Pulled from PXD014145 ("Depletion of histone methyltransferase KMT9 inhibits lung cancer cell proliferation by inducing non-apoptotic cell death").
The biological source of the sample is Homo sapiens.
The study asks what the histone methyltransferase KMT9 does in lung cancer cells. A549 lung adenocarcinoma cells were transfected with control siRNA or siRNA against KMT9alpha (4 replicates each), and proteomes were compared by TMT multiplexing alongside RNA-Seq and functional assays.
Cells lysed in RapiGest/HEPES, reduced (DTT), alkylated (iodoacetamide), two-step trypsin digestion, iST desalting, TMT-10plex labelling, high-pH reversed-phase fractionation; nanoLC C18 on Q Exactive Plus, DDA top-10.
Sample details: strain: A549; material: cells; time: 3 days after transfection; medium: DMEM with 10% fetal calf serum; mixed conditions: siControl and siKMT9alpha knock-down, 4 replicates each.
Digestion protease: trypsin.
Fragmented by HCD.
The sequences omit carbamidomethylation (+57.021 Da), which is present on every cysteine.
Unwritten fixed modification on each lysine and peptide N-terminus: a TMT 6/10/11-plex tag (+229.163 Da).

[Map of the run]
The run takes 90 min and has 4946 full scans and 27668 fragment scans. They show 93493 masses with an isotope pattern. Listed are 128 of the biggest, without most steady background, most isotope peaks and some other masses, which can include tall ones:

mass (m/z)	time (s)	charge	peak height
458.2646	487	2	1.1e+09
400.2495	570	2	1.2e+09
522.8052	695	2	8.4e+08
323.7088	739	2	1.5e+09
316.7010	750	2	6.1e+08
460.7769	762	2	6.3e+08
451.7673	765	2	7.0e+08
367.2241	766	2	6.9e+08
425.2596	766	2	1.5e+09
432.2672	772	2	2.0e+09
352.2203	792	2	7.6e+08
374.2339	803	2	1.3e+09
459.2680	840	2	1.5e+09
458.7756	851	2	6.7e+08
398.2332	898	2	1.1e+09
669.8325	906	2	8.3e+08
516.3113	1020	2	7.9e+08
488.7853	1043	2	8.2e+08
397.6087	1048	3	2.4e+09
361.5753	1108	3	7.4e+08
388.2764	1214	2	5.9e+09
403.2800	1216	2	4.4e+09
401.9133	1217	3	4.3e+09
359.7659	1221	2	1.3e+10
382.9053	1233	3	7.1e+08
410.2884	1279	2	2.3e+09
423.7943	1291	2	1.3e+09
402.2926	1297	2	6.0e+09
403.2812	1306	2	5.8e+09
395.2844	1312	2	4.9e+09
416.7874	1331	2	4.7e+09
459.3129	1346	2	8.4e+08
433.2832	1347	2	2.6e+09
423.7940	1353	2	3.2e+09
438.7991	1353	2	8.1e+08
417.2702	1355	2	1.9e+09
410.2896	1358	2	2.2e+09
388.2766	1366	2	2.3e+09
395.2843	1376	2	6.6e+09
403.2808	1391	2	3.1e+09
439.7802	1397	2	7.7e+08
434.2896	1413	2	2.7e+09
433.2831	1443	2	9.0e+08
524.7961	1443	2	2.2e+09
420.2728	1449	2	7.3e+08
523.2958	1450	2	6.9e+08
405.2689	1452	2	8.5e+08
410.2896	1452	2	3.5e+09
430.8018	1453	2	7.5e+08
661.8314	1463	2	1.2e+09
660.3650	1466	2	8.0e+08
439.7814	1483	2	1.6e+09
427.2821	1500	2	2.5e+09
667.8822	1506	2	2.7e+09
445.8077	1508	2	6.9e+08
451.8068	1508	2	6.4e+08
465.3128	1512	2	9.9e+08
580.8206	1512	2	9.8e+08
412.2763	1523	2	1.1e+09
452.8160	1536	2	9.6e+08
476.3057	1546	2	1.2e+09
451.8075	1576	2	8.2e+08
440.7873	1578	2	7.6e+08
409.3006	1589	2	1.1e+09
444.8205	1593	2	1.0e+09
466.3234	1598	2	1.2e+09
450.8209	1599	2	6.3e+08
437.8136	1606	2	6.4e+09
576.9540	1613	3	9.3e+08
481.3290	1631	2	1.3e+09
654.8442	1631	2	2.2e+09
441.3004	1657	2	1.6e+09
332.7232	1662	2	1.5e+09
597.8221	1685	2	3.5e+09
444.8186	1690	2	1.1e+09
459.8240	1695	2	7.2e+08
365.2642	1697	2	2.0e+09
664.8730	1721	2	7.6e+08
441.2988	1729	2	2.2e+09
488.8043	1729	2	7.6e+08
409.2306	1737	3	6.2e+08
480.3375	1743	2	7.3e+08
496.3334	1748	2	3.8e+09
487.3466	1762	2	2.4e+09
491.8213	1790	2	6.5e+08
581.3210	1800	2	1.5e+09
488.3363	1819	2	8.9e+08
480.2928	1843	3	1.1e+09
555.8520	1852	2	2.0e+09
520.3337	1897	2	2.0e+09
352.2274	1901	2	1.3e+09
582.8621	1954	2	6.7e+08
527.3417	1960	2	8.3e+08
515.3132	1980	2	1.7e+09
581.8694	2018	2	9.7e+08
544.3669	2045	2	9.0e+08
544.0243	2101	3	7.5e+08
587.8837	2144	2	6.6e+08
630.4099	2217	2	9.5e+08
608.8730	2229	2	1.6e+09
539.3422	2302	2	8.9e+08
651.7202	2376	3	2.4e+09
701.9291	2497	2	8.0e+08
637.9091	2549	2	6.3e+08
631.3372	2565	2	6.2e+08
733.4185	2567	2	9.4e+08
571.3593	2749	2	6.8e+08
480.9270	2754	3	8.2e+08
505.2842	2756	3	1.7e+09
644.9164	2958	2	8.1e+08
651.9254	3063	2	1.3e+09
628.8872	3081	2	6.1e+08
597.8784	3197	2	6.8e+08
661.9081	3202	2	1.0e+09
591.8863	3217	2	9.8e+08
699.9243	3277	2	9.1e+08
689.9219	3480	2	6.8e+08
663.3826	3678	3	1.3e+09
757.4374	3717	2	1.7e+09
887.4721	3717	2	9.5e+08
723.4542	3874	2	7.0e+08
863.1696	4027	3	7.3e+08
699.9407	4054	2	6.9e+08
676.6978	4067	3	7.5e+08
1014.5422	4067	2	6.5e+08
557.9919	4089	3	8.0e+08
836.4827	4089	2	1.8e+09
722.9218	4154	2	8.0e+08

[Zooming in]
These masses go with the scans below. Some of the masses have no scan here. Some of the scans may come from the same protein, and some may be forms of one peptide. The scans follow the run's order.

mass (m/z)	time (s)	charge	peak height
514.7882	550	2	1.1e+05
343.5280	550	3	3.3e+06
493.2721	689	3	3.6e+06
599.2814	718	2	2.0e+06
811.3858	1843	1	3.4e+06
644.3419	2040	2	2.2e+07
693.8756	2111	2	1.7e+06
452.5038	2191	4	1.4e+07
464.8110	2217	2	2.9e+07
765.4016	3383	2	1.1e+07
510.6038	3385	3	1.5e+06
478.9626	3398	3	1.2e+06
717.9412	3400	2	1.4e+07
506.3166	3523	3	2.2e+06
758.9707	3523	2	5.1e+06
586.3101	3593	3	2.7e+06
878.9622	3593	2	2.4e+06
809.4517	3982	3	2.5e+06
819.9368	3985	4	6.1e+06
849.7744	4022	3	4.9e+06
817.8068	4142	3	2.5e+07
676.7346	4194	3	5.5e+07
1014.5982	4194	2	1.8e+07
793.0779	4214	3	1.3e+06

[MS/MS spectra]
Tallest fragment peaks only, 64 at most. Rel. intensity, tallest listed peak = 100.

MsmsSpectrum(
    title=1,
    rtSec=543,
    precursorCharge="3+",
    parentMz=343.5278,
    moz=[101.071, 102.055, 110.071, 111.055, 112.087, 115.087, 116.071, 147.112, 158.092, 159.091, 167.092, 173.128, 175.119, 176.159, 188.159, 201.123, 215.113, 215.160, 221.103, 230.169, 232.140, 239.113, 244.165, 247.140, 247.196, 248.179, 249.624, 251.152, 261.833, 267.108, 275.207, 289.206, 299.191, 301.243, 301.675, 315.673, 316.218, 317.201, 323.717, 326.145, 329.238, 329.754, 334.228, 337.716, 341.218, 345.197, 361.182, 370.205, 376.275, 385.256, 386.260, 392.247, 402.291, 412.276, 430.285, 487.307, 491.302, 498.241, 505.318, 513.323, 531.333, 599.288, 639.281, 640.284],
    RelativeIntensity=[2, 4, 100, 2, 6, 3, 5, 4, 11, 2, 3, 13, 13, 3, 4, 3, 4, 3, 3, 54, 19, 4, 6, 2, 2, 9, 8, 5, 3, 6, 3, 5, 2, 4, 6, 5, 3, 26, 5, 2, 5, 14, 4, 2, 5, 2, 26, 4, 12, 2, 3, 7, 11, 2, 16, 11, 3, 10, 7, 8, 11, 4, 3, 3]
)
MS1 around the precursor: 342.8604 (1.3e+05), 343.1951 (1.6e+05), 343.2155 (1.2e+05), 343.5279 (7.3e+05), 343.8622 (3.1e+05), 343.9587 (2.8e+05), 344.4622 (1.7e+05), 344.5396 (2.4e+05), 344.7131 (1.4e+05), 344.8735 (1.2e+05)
Proposed sequence: SITHEGR
Match confidence: 99%
Other possibilities: none found
Protein: Zinc phosphodiesterase ELAC protein 2 (ELAC2, Q9BQ52)
Identified fragments: y1 +R at 175.119; y2 +G at 232.140; y3 +E at 361.182; y4 +H at 498.241; y4^2 at 249.624; y5 +T at 599.288; b1 +S at 317.201; b2 +I at 430.285; b3 +T at 531.333; y1-NH3 at 158.092; y2-NH3 at 215.113; b2-H2O at 412.276; b3-H2O at 513.323; a1 at 289.206; a2 at 402.291; internal TH-H2O at 221.103; internal TH at 239.113; internal HE at 267.108; imm. E at 102.055; imm. H at 110.071; imm. R-NH3 at 112.087; tag ion at 230.169

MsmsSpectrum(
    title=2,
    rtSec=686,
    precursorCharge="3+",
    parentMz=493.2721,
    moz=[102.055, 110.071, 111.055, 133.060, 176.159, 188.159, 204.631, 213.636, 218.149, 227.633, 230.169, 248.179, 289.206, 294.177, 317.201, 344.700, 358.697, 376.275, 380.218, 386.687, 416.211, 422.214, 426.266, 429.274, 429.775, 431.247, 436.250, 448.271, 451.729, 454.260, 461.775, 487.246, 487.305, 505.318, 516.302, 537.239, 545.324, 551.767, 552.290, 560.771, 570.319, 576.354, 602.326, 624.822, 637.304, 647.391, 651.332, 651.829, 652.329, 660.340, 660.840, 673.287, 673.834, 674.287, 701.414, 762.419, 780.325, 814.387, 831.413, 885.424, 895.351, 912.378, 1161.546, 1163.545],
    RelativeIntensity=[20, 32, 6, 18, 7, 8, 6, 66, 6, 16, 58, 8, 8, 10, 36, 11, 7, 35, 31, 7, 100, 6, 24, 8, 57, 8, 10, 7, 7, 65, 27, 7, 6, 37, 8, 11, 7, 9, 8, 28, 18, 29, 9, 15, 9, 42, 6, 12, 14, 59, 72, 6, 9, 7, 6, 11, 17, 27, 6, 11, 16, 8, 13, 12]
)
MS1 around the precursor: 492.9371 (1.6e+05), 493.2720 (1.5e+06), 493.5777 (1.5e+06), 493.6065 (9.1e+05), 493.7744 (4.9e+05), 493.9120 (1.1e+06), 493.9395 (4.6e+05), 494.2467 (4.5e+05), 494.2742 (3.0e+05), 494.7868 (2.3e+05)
Proposed sequence: SNREDAAEK
Match confidence: 99%
Other possibilities: none found
Protein: E2F-associated phosphoprotein (EAPP, Q56P03)
Identified fragments: y1 +K at 376.275; y2 +E at 505.318; y3 +A at 576.354; y4 +A at 647.391; y5 +D at 762.419; b1 +S at 317.201; b2 +N at 431.247; b3^2 +R at 294.177; b4^2 +E at 358.697; b5 +D at 831.413; b5^2 at 416.211; b6^2 +A at 451.729; b7^2 +A at 487.246; b8^2 +E at 551.767; y2-H2O at 487.305; b3-NH3 at 570.319; b5-NH3 at 814.387; b6-NH3 at 885.424; a1 at 289.206; imm. E at 102.055; tag ion at 230.169

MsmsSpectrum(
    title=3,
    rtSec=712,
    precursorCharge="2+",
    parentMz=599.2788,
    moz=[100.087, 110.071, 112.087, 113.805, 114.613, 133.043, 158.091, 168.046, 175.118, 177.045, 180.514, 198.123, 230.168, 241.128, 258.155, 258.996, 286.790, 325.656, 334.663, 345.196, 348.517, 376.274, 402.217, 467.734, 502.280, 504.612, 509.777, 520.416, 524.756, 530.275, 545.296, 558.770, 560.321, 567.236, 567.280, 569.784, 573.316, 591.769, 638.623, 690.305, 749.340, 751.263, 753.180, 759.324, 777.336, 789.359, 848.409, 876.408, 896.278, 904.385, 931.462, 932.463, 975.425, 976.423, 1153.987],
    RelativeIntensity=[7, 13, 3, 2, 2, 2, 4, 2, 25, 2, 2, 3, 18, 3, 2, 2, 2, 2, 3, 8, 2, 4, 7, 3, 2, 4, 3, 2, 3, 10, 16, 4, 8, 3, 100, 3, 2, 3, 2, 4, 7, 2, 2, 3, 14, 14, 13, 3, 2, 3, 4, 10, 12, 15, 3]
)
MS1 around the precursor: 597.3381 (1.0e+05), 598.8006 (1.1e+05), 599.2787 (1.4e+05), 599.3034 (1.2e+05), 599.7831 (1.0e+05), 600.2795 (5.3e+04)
Proposed sequence: DANCSVM[Oxidation]R
Match confidence: 99%
Other possibilities: none found
Protein: Transportin-3 (TNPO3, Q9Y5L0)
Identified fragments: y1 +R at 175.118; b1 +D at 345.196; b3 +AN at 530.275; b4 +C at 690.305; b5 +S at 777.336; b6 +V at 876.408; y1-NH3 at 158.091; y2-CH4SO at 258.155; y7-CH4SO at 789.359; b5-H2O at 759.324; a3 at 502.280; a5 at 749.340; a6 at 848.409; precursor-CH4SO^2 at 567.280; imm. R-NH3 at 112.087; imm. C(cam) at 133.043; tag ion at 230.168

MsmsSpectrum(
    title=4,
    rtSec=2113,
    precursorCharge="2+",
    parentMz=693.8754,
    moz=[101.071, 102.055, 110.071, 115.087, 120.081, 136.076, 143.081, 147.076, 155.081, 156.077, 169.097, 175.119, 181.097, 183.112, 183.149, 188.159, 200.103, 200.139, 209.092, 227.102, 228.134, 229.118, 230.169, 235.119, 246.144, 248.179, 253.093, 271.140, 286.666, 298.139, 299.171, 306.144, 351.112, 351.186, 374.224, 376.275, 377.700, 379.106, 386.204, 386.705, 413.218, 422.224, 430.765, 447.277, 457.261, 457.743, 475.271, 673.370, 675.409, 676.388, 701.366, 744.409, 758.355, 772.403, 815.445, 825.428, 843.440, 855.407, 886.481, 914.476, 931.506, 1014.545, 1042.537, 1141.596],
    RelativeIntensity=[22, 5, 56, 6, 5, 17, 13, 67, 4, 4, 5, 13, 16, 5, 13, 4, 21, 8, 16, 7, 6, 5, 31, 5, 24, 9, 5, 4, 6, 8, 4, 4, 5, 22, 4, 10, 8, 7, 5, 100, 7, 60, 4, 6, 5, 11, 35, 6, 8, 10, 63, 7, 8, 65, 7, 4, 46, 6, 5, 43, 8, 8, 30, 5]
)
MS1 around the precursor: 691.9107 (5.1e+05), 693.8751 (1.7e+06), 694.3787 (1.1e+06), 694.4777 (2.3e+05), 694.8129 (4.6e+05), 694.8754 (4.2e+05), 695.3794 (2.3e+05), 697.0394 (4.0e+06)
Proposed sequence: GSTPEAAAQVVQ
Match confidence: 99%
Other possibilities: none found
Protein: Elongation factor 1-gamma (EEF1G, P26641)
Identified fragments: y1 +Q at 147.076; y2 +V at 246.144; b2 +GS at 374.224; b3 +T at 475.271; b5 +PE at 701.366; b6 +A at 772.403; b7 +A at 843.440; b8 +A at 914.476; b9 +Q at 1042.537; b10 +V at 1141.596; y2-H2O at 228.134; y2-NH3 at 229.118; b3-H2O at 457.261; b7-H2O at 825.428; a3 at 447.277; a5 at 673.370; a6 at 744.409; a7 at 815.445; a8 at 886.481; a9 at 1014.545; internal AAQ at 271.140; internal PEA at 298.139; internal AQV at 299.171; imm. Q at 101.071; imm. E at 102.055; tag ion at 230.169

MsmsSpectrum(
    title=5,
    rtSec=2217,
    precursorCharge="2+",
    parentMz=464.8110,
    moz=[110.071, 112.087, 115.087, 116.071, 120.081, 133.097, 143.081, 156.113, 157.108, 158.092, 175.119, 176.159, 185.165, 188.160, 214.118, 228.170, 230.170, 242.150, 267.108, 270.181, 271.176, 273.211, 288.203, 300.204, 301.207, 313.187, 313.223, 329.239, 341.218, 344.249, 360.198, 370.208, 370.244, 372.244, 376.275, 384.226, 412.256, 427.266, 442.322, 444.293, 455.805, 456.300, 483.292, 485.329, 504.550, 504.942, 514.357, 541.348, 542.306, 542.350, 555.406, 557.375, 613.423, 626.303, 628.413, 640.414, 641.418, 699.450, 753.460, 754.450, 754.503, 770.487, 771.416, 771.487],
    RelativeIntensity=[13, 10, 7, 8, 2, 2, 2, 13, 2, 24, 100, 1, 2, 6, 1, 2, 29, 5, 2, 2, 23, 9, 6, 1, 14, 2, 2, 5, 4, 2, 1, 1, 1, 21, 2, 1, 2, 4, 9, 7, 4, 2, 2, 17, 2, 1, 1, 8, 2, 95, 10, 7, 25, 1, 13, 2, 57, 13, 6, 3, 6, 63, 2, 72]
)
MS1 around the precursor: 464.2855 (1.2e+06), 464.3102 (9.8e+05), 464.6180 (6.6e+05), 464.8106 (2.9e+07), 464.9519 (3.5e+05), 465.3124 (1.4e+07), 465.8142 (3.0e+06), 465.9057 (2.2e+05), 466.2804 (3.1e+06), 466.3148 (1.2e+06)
Proposed sequence: AALGVLR
Match confidence: 99%
Other possibilities: none found
Protein: NADPH:adrenodoxin oxidoreductase, mitochondrial (FDXR, P22570)
Identified fragments: y1 +R at 175.119; y2 +L at 288.203; y4 +GV at 444.293; y5 +L at 557.375; y6 +A at 628.413; b1 +A at 301.207; b2 +A at 372.244; b3 +L at 485.329; b4 +G at 542.350; b5 +V at 641.418; b6 +L at 754.503; y1-H2O at 157.108; y1-NH3 at 158.092; y2-NH3 at 271.176; y3-NH3 at 370.244; y4-NH3 at 427.266; a1 at 273.211; a2 at 344.249; a4 at 514.357; a5 at 613.423; precursor-H2O^2 at 455.805; precursor-NH3^2 at 456.300; internal ALG at 242.150; internal LGV at 270.181; internal ALGV at 341.218; imm. R-NH3 at 112.087; tag ion at 230.170

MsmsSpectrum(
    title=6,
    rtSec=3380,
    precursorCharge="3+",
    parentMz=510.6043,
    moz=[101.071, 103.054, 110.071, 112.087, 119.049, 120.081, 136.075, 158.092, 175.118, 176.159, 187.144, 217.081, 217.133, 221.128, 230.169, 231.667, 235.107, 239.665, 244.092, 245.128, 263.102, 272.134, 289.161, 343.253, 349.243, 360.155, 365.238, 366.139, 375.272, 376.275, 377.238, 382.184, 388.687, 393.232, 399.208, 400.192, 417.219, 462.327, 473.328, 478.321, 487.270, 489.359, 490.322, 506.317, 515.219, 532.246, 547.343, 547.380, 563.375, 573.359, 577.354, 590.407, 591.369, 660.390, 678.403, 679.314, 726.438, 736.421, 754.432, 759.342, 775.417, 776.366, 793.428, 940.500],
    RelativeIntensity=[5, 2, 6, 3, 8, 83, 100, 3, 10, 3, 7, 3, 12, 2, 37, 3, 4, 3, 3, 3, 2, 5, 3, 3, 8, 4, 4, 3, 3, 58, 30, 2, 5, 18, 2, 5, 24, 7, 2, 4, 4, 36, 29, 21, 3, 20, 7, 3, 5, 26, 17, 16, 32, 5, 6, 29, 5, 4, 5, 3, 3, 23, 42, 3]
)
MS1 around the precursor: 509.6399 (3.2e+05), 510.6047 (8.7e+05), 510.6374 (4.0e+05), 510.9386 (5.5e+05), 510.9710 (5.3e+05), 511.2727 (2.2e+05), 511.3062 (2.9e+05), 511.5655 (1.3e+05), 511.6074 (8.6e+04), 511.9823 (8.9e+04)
Proposed sequence: FITYPFDQNR
Match confidence: 99%
Other possibilities: none found
Protein: RNA polymerase II-associated factor 1 homolog (PAF1, Q8N7H5)
Identified fragments: y1 +R at 175.118; y2 +N at 289.161; y3 +Q at 417.219; y4 +D at 532.246; y5 +F at 679.314; y6 +P at 776.366; y6^2 at 388.687; b1 +F at 377.238; b2 +I at 490.322; b3 +T at 591.369; b4 +Y at 754.432; y1-NH3 at 158.092; y2-NH3 at 272.134; y3-H2O at 399.208; y3-NH3 at 400.192; y4-NH3 at 515.219; y6-NH3 at 759.342; b3-H2O at 573.359; b4-H2O at 736.421; a1 at 349.243; a2 at 462.327; a3 at 563.375; a4 at 726.438; internal PF-CO at 217.133; internal FD-CO at 235.107; internal DQ at 244.092; internal PF at 245.128; internal FD at 263.102; internal PFD at 360.155; imm. Q at 101.071; imm. R-NH3 at 112.087; imm. F at 120.081; imm. Y at 136.075; tag ion at 230.169

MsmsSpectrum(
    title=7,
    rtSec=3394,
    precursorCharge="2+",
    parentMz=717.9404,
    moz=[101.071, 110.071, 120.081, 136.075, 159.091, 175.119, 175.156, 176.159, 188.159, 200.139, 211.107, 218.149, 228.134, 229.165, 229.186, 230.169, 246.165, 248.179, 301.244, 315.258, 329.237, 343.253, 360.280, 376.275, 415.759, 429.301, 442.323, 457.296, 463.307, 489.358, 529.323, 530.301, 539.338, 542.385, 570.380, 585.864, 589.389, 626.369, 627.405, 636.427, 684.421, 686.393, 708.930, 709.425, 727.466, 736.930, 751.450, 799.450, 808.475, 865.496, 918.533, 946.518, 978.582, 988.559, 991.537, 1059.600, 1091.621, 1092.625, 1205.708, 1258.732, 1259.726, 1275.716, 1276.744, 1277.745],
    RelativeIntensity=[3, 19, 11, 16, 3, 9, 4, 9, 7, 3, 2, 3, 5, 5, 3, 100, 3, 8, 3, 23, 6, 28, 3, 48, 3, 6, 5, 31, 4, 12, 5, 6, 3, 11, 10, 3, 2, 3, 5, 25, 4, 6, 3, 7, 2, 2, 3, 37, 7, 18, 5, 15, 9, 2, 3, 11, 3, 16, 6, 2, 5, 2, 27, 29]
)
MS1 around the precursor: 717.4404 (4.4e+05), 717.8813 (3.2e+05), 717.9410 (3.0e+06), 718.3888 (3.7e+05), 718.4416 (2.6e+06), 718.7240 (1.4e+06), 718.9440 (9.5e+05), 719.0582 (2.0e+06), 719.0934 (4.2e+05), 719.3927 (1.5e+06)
Proposed sequence: LNLGGDFIK
Match confidence: 99%
Other possibilities: none found
Protein: Protein YIPF4 (YIPF4, Q9BSR8)
Identified fragments: y1 +K at 376.275; y2 +I at 489.358; y3 +F at 636.427; y4 +D at 751.450; y5 +G at 808.475; y6 +G at 865.496; y7 +L at 978.582; y8 +N at 1092.625; b1 +L at 343.253; b2 +N at 457.296; b3 +L at 570.380; b4 +G at 627.405; b5 +G at 684.421; b6 +D at 799.450; b7 +F at 946.518; b8 +I at 1059.600; a1 at 315.258; a2 at 429.301; a3 at 542.385; precursor-H2O^2 at 708.930; precursor-NH3^2 at 709.425; internal NL-CO at 200.139; internal NL at 228.134; imm. F at 120.081; tag ion at 230.169

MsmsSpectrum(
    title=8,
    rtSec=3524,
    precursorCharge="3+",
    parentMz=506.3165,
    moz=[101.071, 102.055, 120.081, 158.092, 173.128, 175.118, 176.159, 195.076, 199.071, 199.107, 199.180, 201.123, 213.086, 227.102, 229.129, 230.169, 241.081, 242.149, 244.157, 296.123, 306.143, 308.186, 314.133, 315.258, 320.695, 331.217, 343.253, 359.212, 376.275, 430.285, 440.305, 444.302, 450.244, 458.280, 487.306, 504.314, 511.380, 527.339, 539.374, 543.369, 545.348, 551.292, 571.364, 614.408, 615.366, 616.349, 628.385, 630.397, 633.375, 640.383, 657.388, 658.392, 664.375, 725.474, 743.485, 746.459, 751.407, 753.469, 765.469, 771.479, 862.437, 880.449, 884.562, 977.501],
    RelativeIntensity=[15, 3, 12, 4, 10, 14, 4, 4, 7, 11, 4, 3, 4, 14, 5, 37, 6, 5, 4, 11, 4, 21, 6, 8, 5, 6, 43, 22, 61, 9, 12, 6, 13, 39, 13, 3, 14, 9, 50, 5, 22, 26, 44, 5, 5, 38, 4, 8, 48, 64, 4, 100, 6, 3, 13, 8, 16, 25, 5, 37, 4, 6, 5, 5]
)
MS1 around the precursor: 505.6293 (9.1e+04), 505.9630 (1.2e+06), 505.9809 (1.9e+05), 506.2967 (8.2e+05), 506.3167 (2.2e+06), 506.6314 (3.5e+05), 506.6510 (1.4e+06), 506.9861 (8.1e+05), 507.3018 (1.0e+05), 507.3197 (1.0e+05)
Proposed sequence: EVLSLLQEK
Match confidence: 99%
Other possibilities: none found
Protein: Monofunctional C1-tetrahydrofolate synthase, mitochondrial (MTHFD1L, Q6UB35)
Identified fragments: y1 +K at 376.275; y3 +QE at 633.375; y4 +L at 746.459; b1 +E at 359.212; b2 +V at 458.280; b3 +L at 571.364; b4 +S at 658.392; b5 +L at 771.479; b6 +L at 884.562; y2-H2O at 487.306; y2-H2O^2 at 244.157; y3-H2O at 615.366; y3-NH3 at 616.349; y3-H2O^2 at 308.186; b4-H2O at 640.383; b5-H2O at 753.469; a1 at 331.217; a2 at 430.285; a3 at 543.369; a4 at 630.397; a5 at 743.485; internal LS-CO at 173.128; internal LS at 201.123; internal LQ at 242.149; imm. Q at 101.071; imm. E at 102.055; tag ion at 230.169
Probable co-eluting peptide: LPVPESITGFAR/3 at m/z 505.96, with y1 at 175.118; b2 at 440.305; y4 at 450.244; b3 at 539.374; y5 at 551.292; y6 at 664.375; y7 at 751.407; b5 at 765.469; y8 at 880.449; y9 at 977.501

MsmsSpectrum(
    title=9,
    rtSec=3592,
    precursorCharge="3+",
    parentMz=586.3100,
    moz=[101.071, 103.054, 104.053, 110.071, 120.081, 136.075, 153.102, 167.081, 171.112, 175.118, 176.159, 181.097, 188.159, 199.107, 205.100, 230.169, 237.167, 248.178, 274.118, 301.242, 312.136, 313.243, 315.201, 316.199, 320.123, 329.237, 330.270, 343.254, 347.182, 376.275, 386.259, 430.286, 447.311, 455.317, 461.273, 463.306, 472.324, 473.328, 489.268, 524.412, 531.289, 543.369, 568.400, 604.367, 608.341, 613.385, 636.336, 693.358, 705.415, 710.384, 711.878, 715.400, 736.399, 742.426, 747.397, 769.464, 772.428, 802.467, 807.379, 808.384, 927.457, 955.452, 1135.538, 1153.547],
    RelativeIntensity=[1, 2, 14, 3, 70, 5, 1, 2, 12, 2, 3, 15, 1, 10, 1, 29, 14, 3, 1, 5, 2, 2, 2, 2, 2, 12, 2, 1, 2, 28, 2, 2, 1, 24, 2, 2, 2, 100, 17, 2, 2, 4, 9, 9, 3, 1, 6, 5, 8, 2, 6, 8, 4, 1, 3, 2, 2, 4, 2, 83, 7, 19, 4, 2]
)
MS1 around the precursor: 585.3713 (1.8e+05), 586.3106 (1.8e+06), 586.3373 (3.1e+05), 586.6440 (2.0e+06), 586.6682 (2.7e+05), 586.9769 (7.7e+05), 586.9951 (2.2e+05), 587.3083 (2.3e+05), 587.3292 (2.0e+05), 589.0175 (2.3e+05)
Proposed sequence: VCFGDFPTMPK
Match confidence: 99%
Other possibilities: none found
Protein: Zinc phosphodiesterase ELAC protein 2 (ELAC2, Q9BQ52)
Identified fragments: y1 +K at 376.275; y2 +P at 473.328; y2^2 at 237.167; y3 +M at 604.367; y4 +T at 705.415; y5 +P at 802.467; b1 +V at 329.237; b2 +C at 489.268; b3 +F at 636.336; b4 +G at 693.358; b5 +D at 808.384; b6 +F at 955.452; b8 +PT at 1153.547; y2-H2O at 455.317; b8-H2O at 1135.538; a1 at 301.242; a2 at 461.273; a3 at 608.341; a6 at 927.457; internal PT-CO at 171.112; internal PT-H2O at 181.097; internal PT at 199.107; internal FGD at 320.123; imm. M at 104.053; imm. F at 120.081; tag ion at 230.169

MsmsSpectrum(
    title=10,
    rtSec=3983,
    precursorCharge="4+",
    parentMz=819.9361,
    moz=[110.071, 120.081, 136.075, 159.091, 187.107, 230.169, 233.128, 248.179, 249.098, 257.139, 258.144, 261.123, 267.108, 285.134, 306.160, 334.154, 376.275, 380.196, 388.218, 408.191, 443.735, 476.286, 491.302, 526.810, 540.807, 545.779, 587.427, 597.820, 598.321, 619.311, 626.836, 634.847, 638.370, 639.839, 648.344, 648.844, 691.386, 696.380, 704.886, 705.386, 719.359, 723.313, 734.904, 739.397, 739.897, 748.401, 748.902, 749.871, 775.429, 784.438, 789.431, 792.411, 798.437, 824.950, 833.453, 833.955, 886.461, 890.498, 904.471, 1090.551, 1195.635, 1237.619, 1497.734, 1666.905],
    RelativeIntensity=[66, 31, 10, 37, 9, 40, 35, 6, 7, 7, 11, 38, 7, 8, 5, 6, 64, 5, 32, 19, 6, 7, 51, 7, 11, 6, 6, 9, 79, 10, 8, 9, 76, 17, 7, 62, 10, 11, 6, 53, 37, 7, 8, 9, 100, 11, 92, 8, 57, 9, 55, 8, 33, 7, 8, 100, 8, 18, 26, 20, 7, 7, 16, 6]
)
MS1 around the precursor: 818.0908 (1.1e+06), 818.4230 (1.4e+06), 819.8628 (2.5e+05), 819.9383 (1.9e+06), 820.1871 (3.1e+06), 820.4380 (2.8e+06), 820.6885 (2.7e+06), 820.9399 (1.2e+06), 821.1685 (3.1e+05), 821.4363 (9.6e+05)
Proposed sequence: KYSNEDTLSVALPYFWEHFDK
Match confidence: 99%
Other possibilities: none found
Protein: Elongation factor 1-gamma (EEF1G, P26641)
Identified fragments: y1 +K at 376.275; y2 +D at 491.302; y3 +F at 638.370; y4 +H at 775.429; y4^2 at 388.218; y5 +E at 904.471; y6 +W at 1090.551; y6^2 at 545.779; y7 +F at 1237.619; y7^2 at 619.311; y9 +PY at 1497.734; b1 +K at 587.427; b4^2 +YSN at 476.286; b5^2 +E at 540.807; b6 +D at 1195.635; b6^2 at 598.321; b7^2 +T at 648.844; b8^2 +L at 705.386; b9^2 +S at 748.902; b10^2 +V at 798.437; b11 +A at 1666.905; b11^2 at 833.955; b12^2 +L at 890.498; y5-H2O at 886.461; y5-H2O^2 at 443.735; b7-H2O^2 at 639.839; b8-H2O^2 at 696.380; b9-H2O^2 at 739.897; b10-H2O^2 at 789.431; b11-H2O^2 at 824.950; internal SV at 187.107; internal PY-CO at 233.128; internal EH-H2O at 249.098; internal HF-CO at 257.139; internal SVA at 258.144; internal PY at 261.123; internal EH at 267.108; internal HF at 285.134; internal FW-CO at 306.160; internal FW at 334.154; internal PYF at 408.191; internal PYFWE at 723.313; imm. H at 110.071; imm. F at 120.081; imm. Y at 136.075; imm. W at 159.091; tag ion at 230.169

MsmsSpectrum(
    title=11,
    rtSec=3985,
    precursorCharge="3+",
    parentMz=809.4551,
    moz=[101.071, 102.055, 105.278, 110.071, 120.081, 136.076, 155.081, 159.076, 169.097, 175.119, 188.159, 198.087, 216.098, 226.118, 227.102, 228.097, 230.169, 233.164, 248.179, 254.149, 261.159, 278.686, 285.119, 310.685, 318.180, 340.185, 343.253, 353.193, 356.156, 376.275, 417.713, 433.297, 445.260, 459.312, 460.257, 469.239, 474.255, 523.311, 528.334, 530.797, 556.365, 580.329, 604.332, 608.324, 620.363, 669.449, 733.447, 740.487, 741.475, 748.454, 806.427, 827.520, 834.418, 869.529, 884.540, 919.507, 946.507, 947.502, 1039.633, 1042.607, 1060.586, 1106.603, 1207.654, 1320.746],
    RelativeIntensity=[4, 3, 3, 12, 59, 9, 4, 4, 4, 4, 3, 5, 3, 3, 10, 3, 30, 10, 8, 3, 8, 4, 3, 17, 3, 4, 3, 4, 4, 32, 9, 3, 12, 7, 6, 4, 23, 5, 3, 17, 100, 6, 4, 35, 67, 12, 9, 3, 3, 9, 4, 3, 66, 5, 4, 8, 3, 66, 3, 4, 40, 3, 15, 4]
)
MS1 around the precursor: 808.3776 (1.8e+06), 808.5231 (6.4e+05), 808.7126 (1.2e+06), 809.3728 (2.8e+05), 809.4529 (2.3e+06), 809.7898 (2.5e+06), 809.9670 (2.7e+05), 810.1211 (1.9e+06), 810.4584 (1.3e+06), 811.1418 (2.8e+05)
Proposed sequence: SQYPEIIFLGTGSAIPM[Oxidation]K
Match confidence: 99%
Other possibilities: none found
Protein: Zinc phosphodiesterase ELAC protein 2 (ELAC2, Q9BQ52)
Identified fragments: y1 +K at 376.275; y2 +M[Oxidation] at 523.311; y3 +P at 620.363; y3^2 at 310.685; y4 +I at 733.447; y9 at 1106.603; b2 +SQ at 445.260; b3 +Y at 608.324; b5 +PE at 834.418; b6 +I at 947.502; b7 +I at 1060.586; b8 +F at 1207.654; b9 +L at 1320.746; y2-CH4SO at 459.312; y3-CH4SO at 556.365; y3-CH4SO^2 at 278.686; y4-CH4SO at 669.449; y5-CH4SO at 740.487; y6-CH4SO at 827.520; y7-CH4SO at 884.540; y9-CH4SO at 1042.607; a3 at 580.329; a5 at 806.427; a6 at 919.507; internal GT at 159.076; internal GTG-H2O at 198.087; internal GTG at 216.098; internal PE at 227.102; internal IF-CO at 233.164; internal IF at 261.159; internal FLG at 318.180; internal PEI at 340.185; imm. Q at 101.071; imm. E at 102.055; imm. F at 120.081; imm. Y at 136.076; tag ion at 230.169

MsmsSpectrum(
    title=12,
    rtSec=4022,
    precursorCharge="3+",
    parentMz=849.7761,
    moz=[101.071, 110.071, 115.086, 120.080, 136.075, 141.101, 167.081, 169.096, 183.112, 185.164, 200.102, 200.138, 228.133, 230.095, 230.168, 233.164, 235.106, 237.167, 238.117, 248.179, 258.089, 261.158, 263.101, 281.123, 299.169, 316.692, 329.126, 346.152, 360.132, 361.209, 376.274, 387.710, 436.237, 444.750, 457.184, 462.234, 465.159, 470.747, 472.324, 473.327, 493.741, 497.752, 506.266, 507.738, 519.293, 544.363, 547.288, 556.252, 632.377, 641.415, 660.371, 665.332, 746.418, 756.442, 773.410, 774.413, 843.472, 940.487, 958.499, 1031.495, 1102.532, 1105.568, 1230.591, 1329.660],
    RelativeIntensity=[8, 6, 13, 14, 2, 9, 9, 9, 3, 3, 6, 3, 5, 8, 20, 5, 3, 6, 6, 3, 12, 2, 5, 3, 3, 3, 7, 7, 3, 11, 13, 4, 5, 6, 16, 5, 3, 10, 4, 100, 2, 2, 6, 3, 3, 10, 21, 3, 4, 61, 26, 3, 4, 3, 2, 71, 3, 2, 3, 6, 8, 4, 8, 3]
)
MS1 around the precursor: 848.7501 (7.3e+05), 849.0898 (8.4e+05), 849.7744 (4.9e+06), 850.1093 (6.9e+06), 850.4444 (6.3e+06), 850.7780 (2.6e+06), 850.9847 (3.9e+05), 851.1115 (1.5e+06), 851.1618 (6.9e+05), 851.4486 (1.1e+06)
Proposed sequence: MWINPCAQVIFDSDPAPK
Match confidence: 99%
Other possibilities: none found
Protein: RNA polymerase II-associated factor 1 homolog (PAF1, Q8N7H5)
Identified fragments: y1 +K at 376.274; y2 +P at 473.327; y2^2 at 237.167; y3 +A at 544.363; y4 +P at 641.415; y5 +D at 756.442; y6 +S at 843.472; y7 +D at 958.499; y8 +F at 1105.568; b1 +M at 361.209; b2 +W at 547.288; b3 +I at 660.371; b4 +N at 774.413; b6 +PC at 1031.495; b7 +A at 1102.532; b8 +Q at 1230.591; b9 +V at 1329.660; y7-H2O at 940.487; y7-H2O^2 at 470.747; a2 at 519.293; a3 at 632.377; a4 at 746.418; internal PA-CO at 141.101; internal PA at 169.096; internal AQ at 200.102; internal IN-CO at 200.138; internal IN at 228.133; internal PC-CO at 230.095; internal IF-CO at 233.164; internal FD-CO at 235.106; internal PC at 258.089; internal IF at 261.158; internal FD at 263.101; internal AQV at 299.169; internal PCA at 329.126; internal CAQ at 360.132; internal PCAQ at 457.184; internal FDSD at 465.159; internal PCAQV at 556.252; imm. Q at 101.071; imm. F at 120.080; tag ion at 230.168

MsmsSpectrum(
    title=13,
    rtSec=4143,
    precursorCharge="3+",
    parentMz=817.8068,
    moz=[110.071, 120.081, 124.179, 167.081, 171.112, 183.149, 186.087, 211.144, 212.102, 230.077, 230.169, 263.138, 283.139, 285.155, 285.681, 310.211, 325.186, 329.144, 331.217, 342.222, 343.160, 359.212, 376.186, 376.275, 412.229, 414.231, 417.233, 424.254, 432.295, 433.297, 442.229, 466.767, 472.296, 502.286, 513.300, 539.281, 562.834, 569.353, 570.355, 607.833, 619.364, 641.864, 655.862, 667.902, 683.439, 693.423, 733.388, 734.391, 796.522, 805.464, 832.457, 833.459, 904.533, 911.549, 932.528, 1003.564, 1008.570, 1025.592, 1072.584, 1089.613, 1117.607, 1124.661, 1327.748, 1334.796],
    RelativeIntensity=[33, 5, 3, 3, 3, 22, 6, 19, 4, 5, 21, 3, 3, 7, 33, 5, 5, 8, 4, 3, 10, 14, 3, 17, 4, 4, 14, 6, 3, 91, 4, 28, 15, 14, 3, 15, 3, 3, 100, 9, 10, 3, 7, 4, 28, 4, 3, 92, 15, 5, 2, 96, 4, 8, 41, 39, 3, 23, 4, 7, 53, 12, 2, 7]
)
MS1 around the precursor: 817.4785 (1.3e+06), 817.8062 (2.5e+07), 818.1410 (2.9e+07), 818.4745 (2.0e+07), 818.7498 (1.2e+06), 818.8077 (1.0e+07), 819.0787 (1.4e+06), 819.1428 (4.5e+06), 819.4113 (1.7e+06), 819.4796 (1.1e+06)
Proposed sequence: ELFDVVANPLVNDLIHGK
Match confidence: 99%
Other possibilities: none found
Protein: Kinesin-like protein KIF23 (KIF23, Q02241)
Identified fragments: y1 +K at 376.275; y2 +G at 433.297; y3 +H at 570.355; y3^2 at 285.681; y4 +I at 683.439; y4^2 at 342.222; y5 +L at 796.522; y6 +D at 911.549; y7 +N at 1025.592; y7^2 at 513.300; y8 +V at 1124.661; y8^2 at 562.834; y10 +PL at 1334.796; y10^2 at 667.902; b1 +E at 359.212; b2 +L at 472.296; b3 +F at 619.364; b4 +D at 734.391; b5 +V at 833.459; b6 +V at 932.528; b7 +A at 1003.564; b8 +N at 1117.607; b10 +PL at 1327.748; y7-NH3 at 1008.570; a1 at 331.217; a5 at 805.464; a6 at 904.533; a8 at 1089.613; internal VA at 171.112; internal PL-CO at 183.149; internal AN at 186.087; internal PL at 211.144; internal NP at 212.102; internal ND at 230.077; internal ANP at 283.139; internal VAN at 285.155; internal PLV at 310.211; internal NPL at 325.186; internal VND at 329.144; internal NDL at 343.160; internal LFD at 376.186; internal NPLV at 424.254; internal LVND at 442.229; internal PLVND at 539.281; imm. H at 110.071; imm. F at 120.081; tag ion at 230.169

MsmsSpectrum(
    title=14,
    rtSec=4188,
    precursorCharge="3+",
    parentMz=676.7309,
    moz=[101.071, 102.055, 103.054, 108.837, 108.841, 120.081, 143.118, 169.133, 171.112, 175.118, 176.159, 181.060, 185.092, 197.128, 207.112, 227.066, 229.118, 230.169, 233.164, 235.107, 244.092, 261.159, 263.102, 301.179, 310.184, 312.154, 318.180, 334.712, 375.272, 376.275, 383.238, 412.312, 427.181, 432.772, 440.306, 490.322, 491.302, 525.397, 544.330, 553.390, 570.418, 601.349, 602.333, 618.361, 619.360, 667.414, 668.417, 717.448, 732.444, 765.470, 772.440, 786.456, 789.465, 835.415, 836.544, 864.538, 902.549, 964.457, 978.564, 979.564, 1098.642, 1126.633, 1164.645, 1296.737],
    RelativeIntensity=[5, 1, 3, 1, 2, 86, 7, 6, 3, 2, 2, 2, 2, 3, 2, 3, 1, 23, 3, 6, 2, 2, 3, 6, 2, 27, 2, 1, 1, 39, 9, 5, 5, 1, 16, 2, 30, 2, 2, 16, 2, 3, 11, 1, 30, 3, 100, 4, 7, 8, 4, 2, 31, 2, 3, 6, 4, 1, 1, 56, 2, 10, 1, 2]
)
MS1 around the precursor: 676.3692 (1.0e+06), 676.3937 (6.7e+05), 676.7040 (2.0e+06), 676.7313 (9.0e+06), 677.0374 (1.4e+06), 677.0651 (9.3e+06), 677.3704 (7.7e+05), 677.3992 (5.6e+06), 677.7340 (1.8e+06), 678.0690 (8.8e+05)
Proposed sequence: PILDPVDFLGLQDK
Match confidence: 99%
Other possibilities: none found
Protein: NADPH:adrenodoxin oxidoreductase, mitochondrial (FDXR, P22570)
Identified fragments: y1 +K at 376.275; y2 +D at 491.302; y3 +Q at 619.360; y3^2 at 310.184; y4 +L at 732.444; y5 +G at 789.465; y6 +L at 902.549; y8 +DF at 1164.645; b2 +PI at 440.306; b3 +L at 553.390; b4 +D at 668.417; b5 +P at 765.470; b6 +V at 864.538; b7 +D at 979.564; b8 +F at 1126.633; b10 +LG at 1296.737; y3-H2O at 601.349; y3-NH3 at 602.333; y3-H2O^2 at 301.179; y5-NH3 at 772.440; a2 at 412.312; a3 at 525.397; a6 at 836.544; a8 at 1098.642; internal LG-CO at 143.118; internal PV-CO at 169.133; internal LG at 171.112; internal PV at 197.128; internal LD at 229.118; internal FL-CO at 233.164; internal DF-CO at 235.107; internal QD at 244.092; internal FL at 261.159; internal DF at 263.102; internal DPV at 312.154; internal FLG at 318.180; internal DPVD at 427.181; imm. Q at 101.071; imm. F at 120.081; tag ion at 230.169

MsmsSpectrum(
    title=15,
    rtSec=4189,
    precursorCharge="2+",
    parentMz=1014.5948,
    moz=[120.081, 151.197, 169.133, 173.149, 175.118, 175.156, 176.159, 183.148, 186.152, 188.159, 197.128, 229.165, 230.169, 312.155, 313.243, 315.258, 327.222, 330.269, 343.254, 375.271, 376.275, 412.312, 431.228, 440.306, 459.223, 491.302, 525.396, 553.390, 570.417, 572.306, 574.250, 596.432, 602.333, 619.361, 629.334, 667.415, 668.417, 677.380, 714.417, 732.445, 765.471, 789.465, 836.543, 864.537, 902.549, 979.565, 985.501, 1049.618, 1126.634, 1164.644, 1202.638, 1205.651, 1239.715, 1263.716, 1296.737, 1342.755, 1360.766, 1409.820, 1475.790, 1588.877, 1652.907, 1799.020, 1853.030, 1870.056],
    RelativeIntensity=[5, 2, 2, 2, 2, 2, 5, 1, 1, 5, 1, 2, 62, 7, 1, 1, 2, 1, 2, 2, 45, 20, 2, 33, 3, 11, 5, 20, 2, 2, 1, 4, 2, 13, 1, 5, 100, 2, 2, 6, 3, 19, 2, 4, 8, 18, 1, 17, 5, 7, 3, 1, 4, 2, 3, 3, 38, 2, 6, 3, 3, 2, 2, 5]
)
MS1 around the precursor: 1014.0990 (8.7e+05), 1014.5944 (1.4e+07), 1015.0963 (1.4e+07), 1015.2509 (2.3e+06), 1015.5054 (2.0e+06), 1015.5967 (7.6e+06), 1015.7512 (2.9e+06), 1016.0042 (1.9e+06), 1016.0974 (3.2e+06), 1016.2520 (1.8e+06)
The same neutral mass as scan 14, in a different charge state and at about the same time. Shared peaks include scan 14's b10, y1, y2, y3, y4, y5, y6 and y8.
Proposed sequence: PILDPVDFLGLQDK
Match confidence: 99%
Other possibilities: none found
Protein: NADPH:adrenodoxin oxidoreductase, mitochondrial (FDXR, P22570)
Identified fragments: y1 +K at 376.275; y2 +D at 491.302; y3 +Q at 619.361; y4 +L at 732.445; y5 +G at 789.465; y6 +L at 902.549; y7 +F at 1049.618; y8 +D at 1164.644; y9 +V at 1263.716; y10 +P at 1360.766; y11 +D at 1475.790; y12 +L at 1588.877; b1 +P at 327.222; b2 +I at 440.306; b3 +L at 553.390; b4 +D at 668.417; b5 +P at 765.471; b6 +V at 864.537; b7 +D at 979.565; b8 +F at 1126.634; b9 +L at 1239.715; b10 +G at 1296.737; b11 +L at 1409.820; b13 +QD at 1652.907; y3-NH3 at 602.333; y10-H2O at 1342.755; a2 at 412.312; a3 at 525.396; a6 at 836.543; internal PV-CO at 169.133; internal PV at 197.128; internal DPV at 312.155; internal PVDF at 459.223; internal PVDFL at 572.306; imm. F at 120.081; tag ion at 230.169

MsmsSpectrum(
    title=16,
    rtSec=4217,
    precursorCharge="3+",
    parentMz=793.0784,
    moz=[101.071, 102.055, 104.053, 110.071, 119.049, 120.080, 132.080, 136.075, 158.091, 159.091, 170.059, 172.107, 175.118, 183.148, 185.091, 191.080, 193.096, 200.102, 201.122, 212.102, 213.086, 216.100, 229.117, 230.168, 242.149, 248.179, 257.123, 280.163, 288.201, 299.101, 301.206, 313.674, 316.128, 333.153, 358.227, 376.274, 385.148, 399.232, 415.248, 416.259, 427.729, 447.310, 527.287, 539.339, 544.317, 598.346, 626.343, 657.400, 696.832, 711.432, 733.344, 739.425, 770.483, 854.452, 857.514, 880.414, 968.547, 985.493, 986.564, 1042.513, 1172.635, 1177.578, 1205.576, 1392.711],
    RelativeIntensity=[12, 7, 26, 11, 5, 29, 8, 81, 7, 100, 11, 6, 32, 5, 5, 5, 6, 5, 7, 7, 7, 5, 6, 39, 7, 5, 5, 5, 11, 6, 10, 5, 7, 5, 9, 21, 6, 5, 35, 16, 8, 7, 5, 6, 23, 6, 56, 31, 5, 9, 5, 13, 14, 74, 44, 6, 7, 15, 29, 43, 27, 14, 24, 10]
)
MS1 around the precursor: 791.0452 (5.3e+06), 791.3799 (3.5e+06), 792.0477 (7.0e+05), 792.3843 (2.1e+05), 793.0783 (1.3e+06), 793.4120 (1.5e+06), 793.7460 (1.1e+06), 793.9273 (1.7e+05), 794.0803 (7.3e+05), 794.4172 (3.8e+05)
Proposed sequence: AGGPNLDMGYWESLLQQLR
Match confidence: 99%
Other possibilities: none found
Protein: Splicing factor Cactin (CACTIN, Q8WUQ7)
Identified fragments: y1 +R at 175.118; y2 +L at 288.201; y3 +Q at 416.259; y4 +Q at 544.317; y5 +L at 657.400; y6 +L at 770.483; y7 +S at 857.514; y8 +E at 986.564; y9 +W at 1172.635; y11 +GY at 1392.711; b1 +A at 301.206; b2 +G at 358.227; b3 +G at 415.248; b5 +PN at 626.343; b6 +L at 739.425; b7 +D at 854.452; b8 +M at 985.493; b9 +G at 1042.513; b10 +Y at 1205.576; y1-NH3 at 158.091; y3-NH3 at 399.232; y4-NH3 at 527.287; y8-H2O at 968.547; a5 at 598.346; a6 at 711.432; a10 at 1177.578; internal SL at 201.122; internal PN at 212.102; internal LD at 229.117; internal LQ at 242.149; internal QQ at 257.123; internal WE at 316.128; imm. Q at 101.071; imm. E at 102.055; imm. M at 104.053; imm. Y at 136.075; imm. W at 159.091; tag ion at 230.168

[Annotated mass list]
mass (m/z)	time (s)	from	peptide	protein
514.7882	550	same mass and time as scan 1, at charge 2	SITHEGR	ELAC2
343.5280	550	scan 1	SITHEGR	ELAC2
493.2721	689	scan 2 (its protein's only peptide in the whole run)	SNREDAAEK	EAPP (rests on one peptide)
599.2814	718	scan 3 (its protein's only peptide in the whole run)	DANCSVM[Oxidation]R	TNPO3 (rests on one peptide)
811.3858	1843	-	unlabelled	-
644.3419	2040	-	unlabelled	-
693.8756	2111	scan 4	GSTPEAAAQVVQ	EEF1G
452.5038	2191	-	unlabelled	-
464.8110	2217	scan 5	AALGVLR	FDXR
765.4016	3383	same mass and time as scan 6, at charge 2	FITYPFDQNR	PAF1
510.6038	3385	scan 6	FITYPFDQNR	PAF1
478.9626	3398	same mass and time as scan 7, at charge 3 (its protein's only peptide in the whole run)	LNLGGDFIK	YIPF4 (rests on one peptide)
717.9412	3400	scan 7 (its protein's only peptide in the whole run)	LNLGGDFIK	YIPF4 (rests on one peptide)
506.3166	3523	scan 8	EVLSLLQEK	MTHFD1L
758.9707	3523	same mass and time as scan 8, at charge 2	EVLSLLQEK	MTHFD1L
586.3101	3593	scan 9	VCFGDFPTMPK	ELAC2
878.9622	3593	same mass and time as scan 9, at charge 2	VCFGDFPTMPK	ELAC2
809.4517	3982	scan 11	SQYPEIIFLGTGSAIPM[Oxidation]K	ELAC2
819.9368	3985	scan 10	KYSNEDTLSVALPYFWEHFDK	EEF1G
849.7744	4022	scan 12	MWINPCAQVIFDSDPAPK	PAF1
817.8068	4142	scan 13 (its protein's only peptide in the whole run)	ELFDVVANPLVNDLIHGK	KIF23 (rests on one peptide)
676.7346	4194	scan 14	PILDPVDFLGLQDK	FDXR
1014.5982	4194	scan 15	PILDPVDFLGLQDK	FDXR
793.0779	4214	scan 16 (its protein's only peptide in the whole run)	AGGPNLDMGYWESLLQQLR	CACTIN (rests on one peptide)

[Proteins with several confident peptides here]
- Scans 1, 9 and 11: 3 peptides of Zinc phosphodiesterase ELAC protein 2 (ELAC2, Q9BQ52). These scans cover residues 283-289, 478-495 and 752-762 of its 826 residues.
- Scans 4 and 10: 2 peptides of Elongation factor 1-gamma (EEF1G, P26641). These scans cover residues 86-97 and 296-316 of its 437 residues.
- Scans 5, 14 and 15: 2 peptides of NADPH:adrenodoxin oxidoreductase, mitochondrial (FDXR, P22570). These scans cover residues 210-216 and 252-265 of its 491 residues.
- Scans 6 and 12: 2 peptides of RNA polymerase II-associated factor 1 homolog (PAF1, Q8N7H5). These scans cover residues 48-57 and 213-230 of its 531 residues.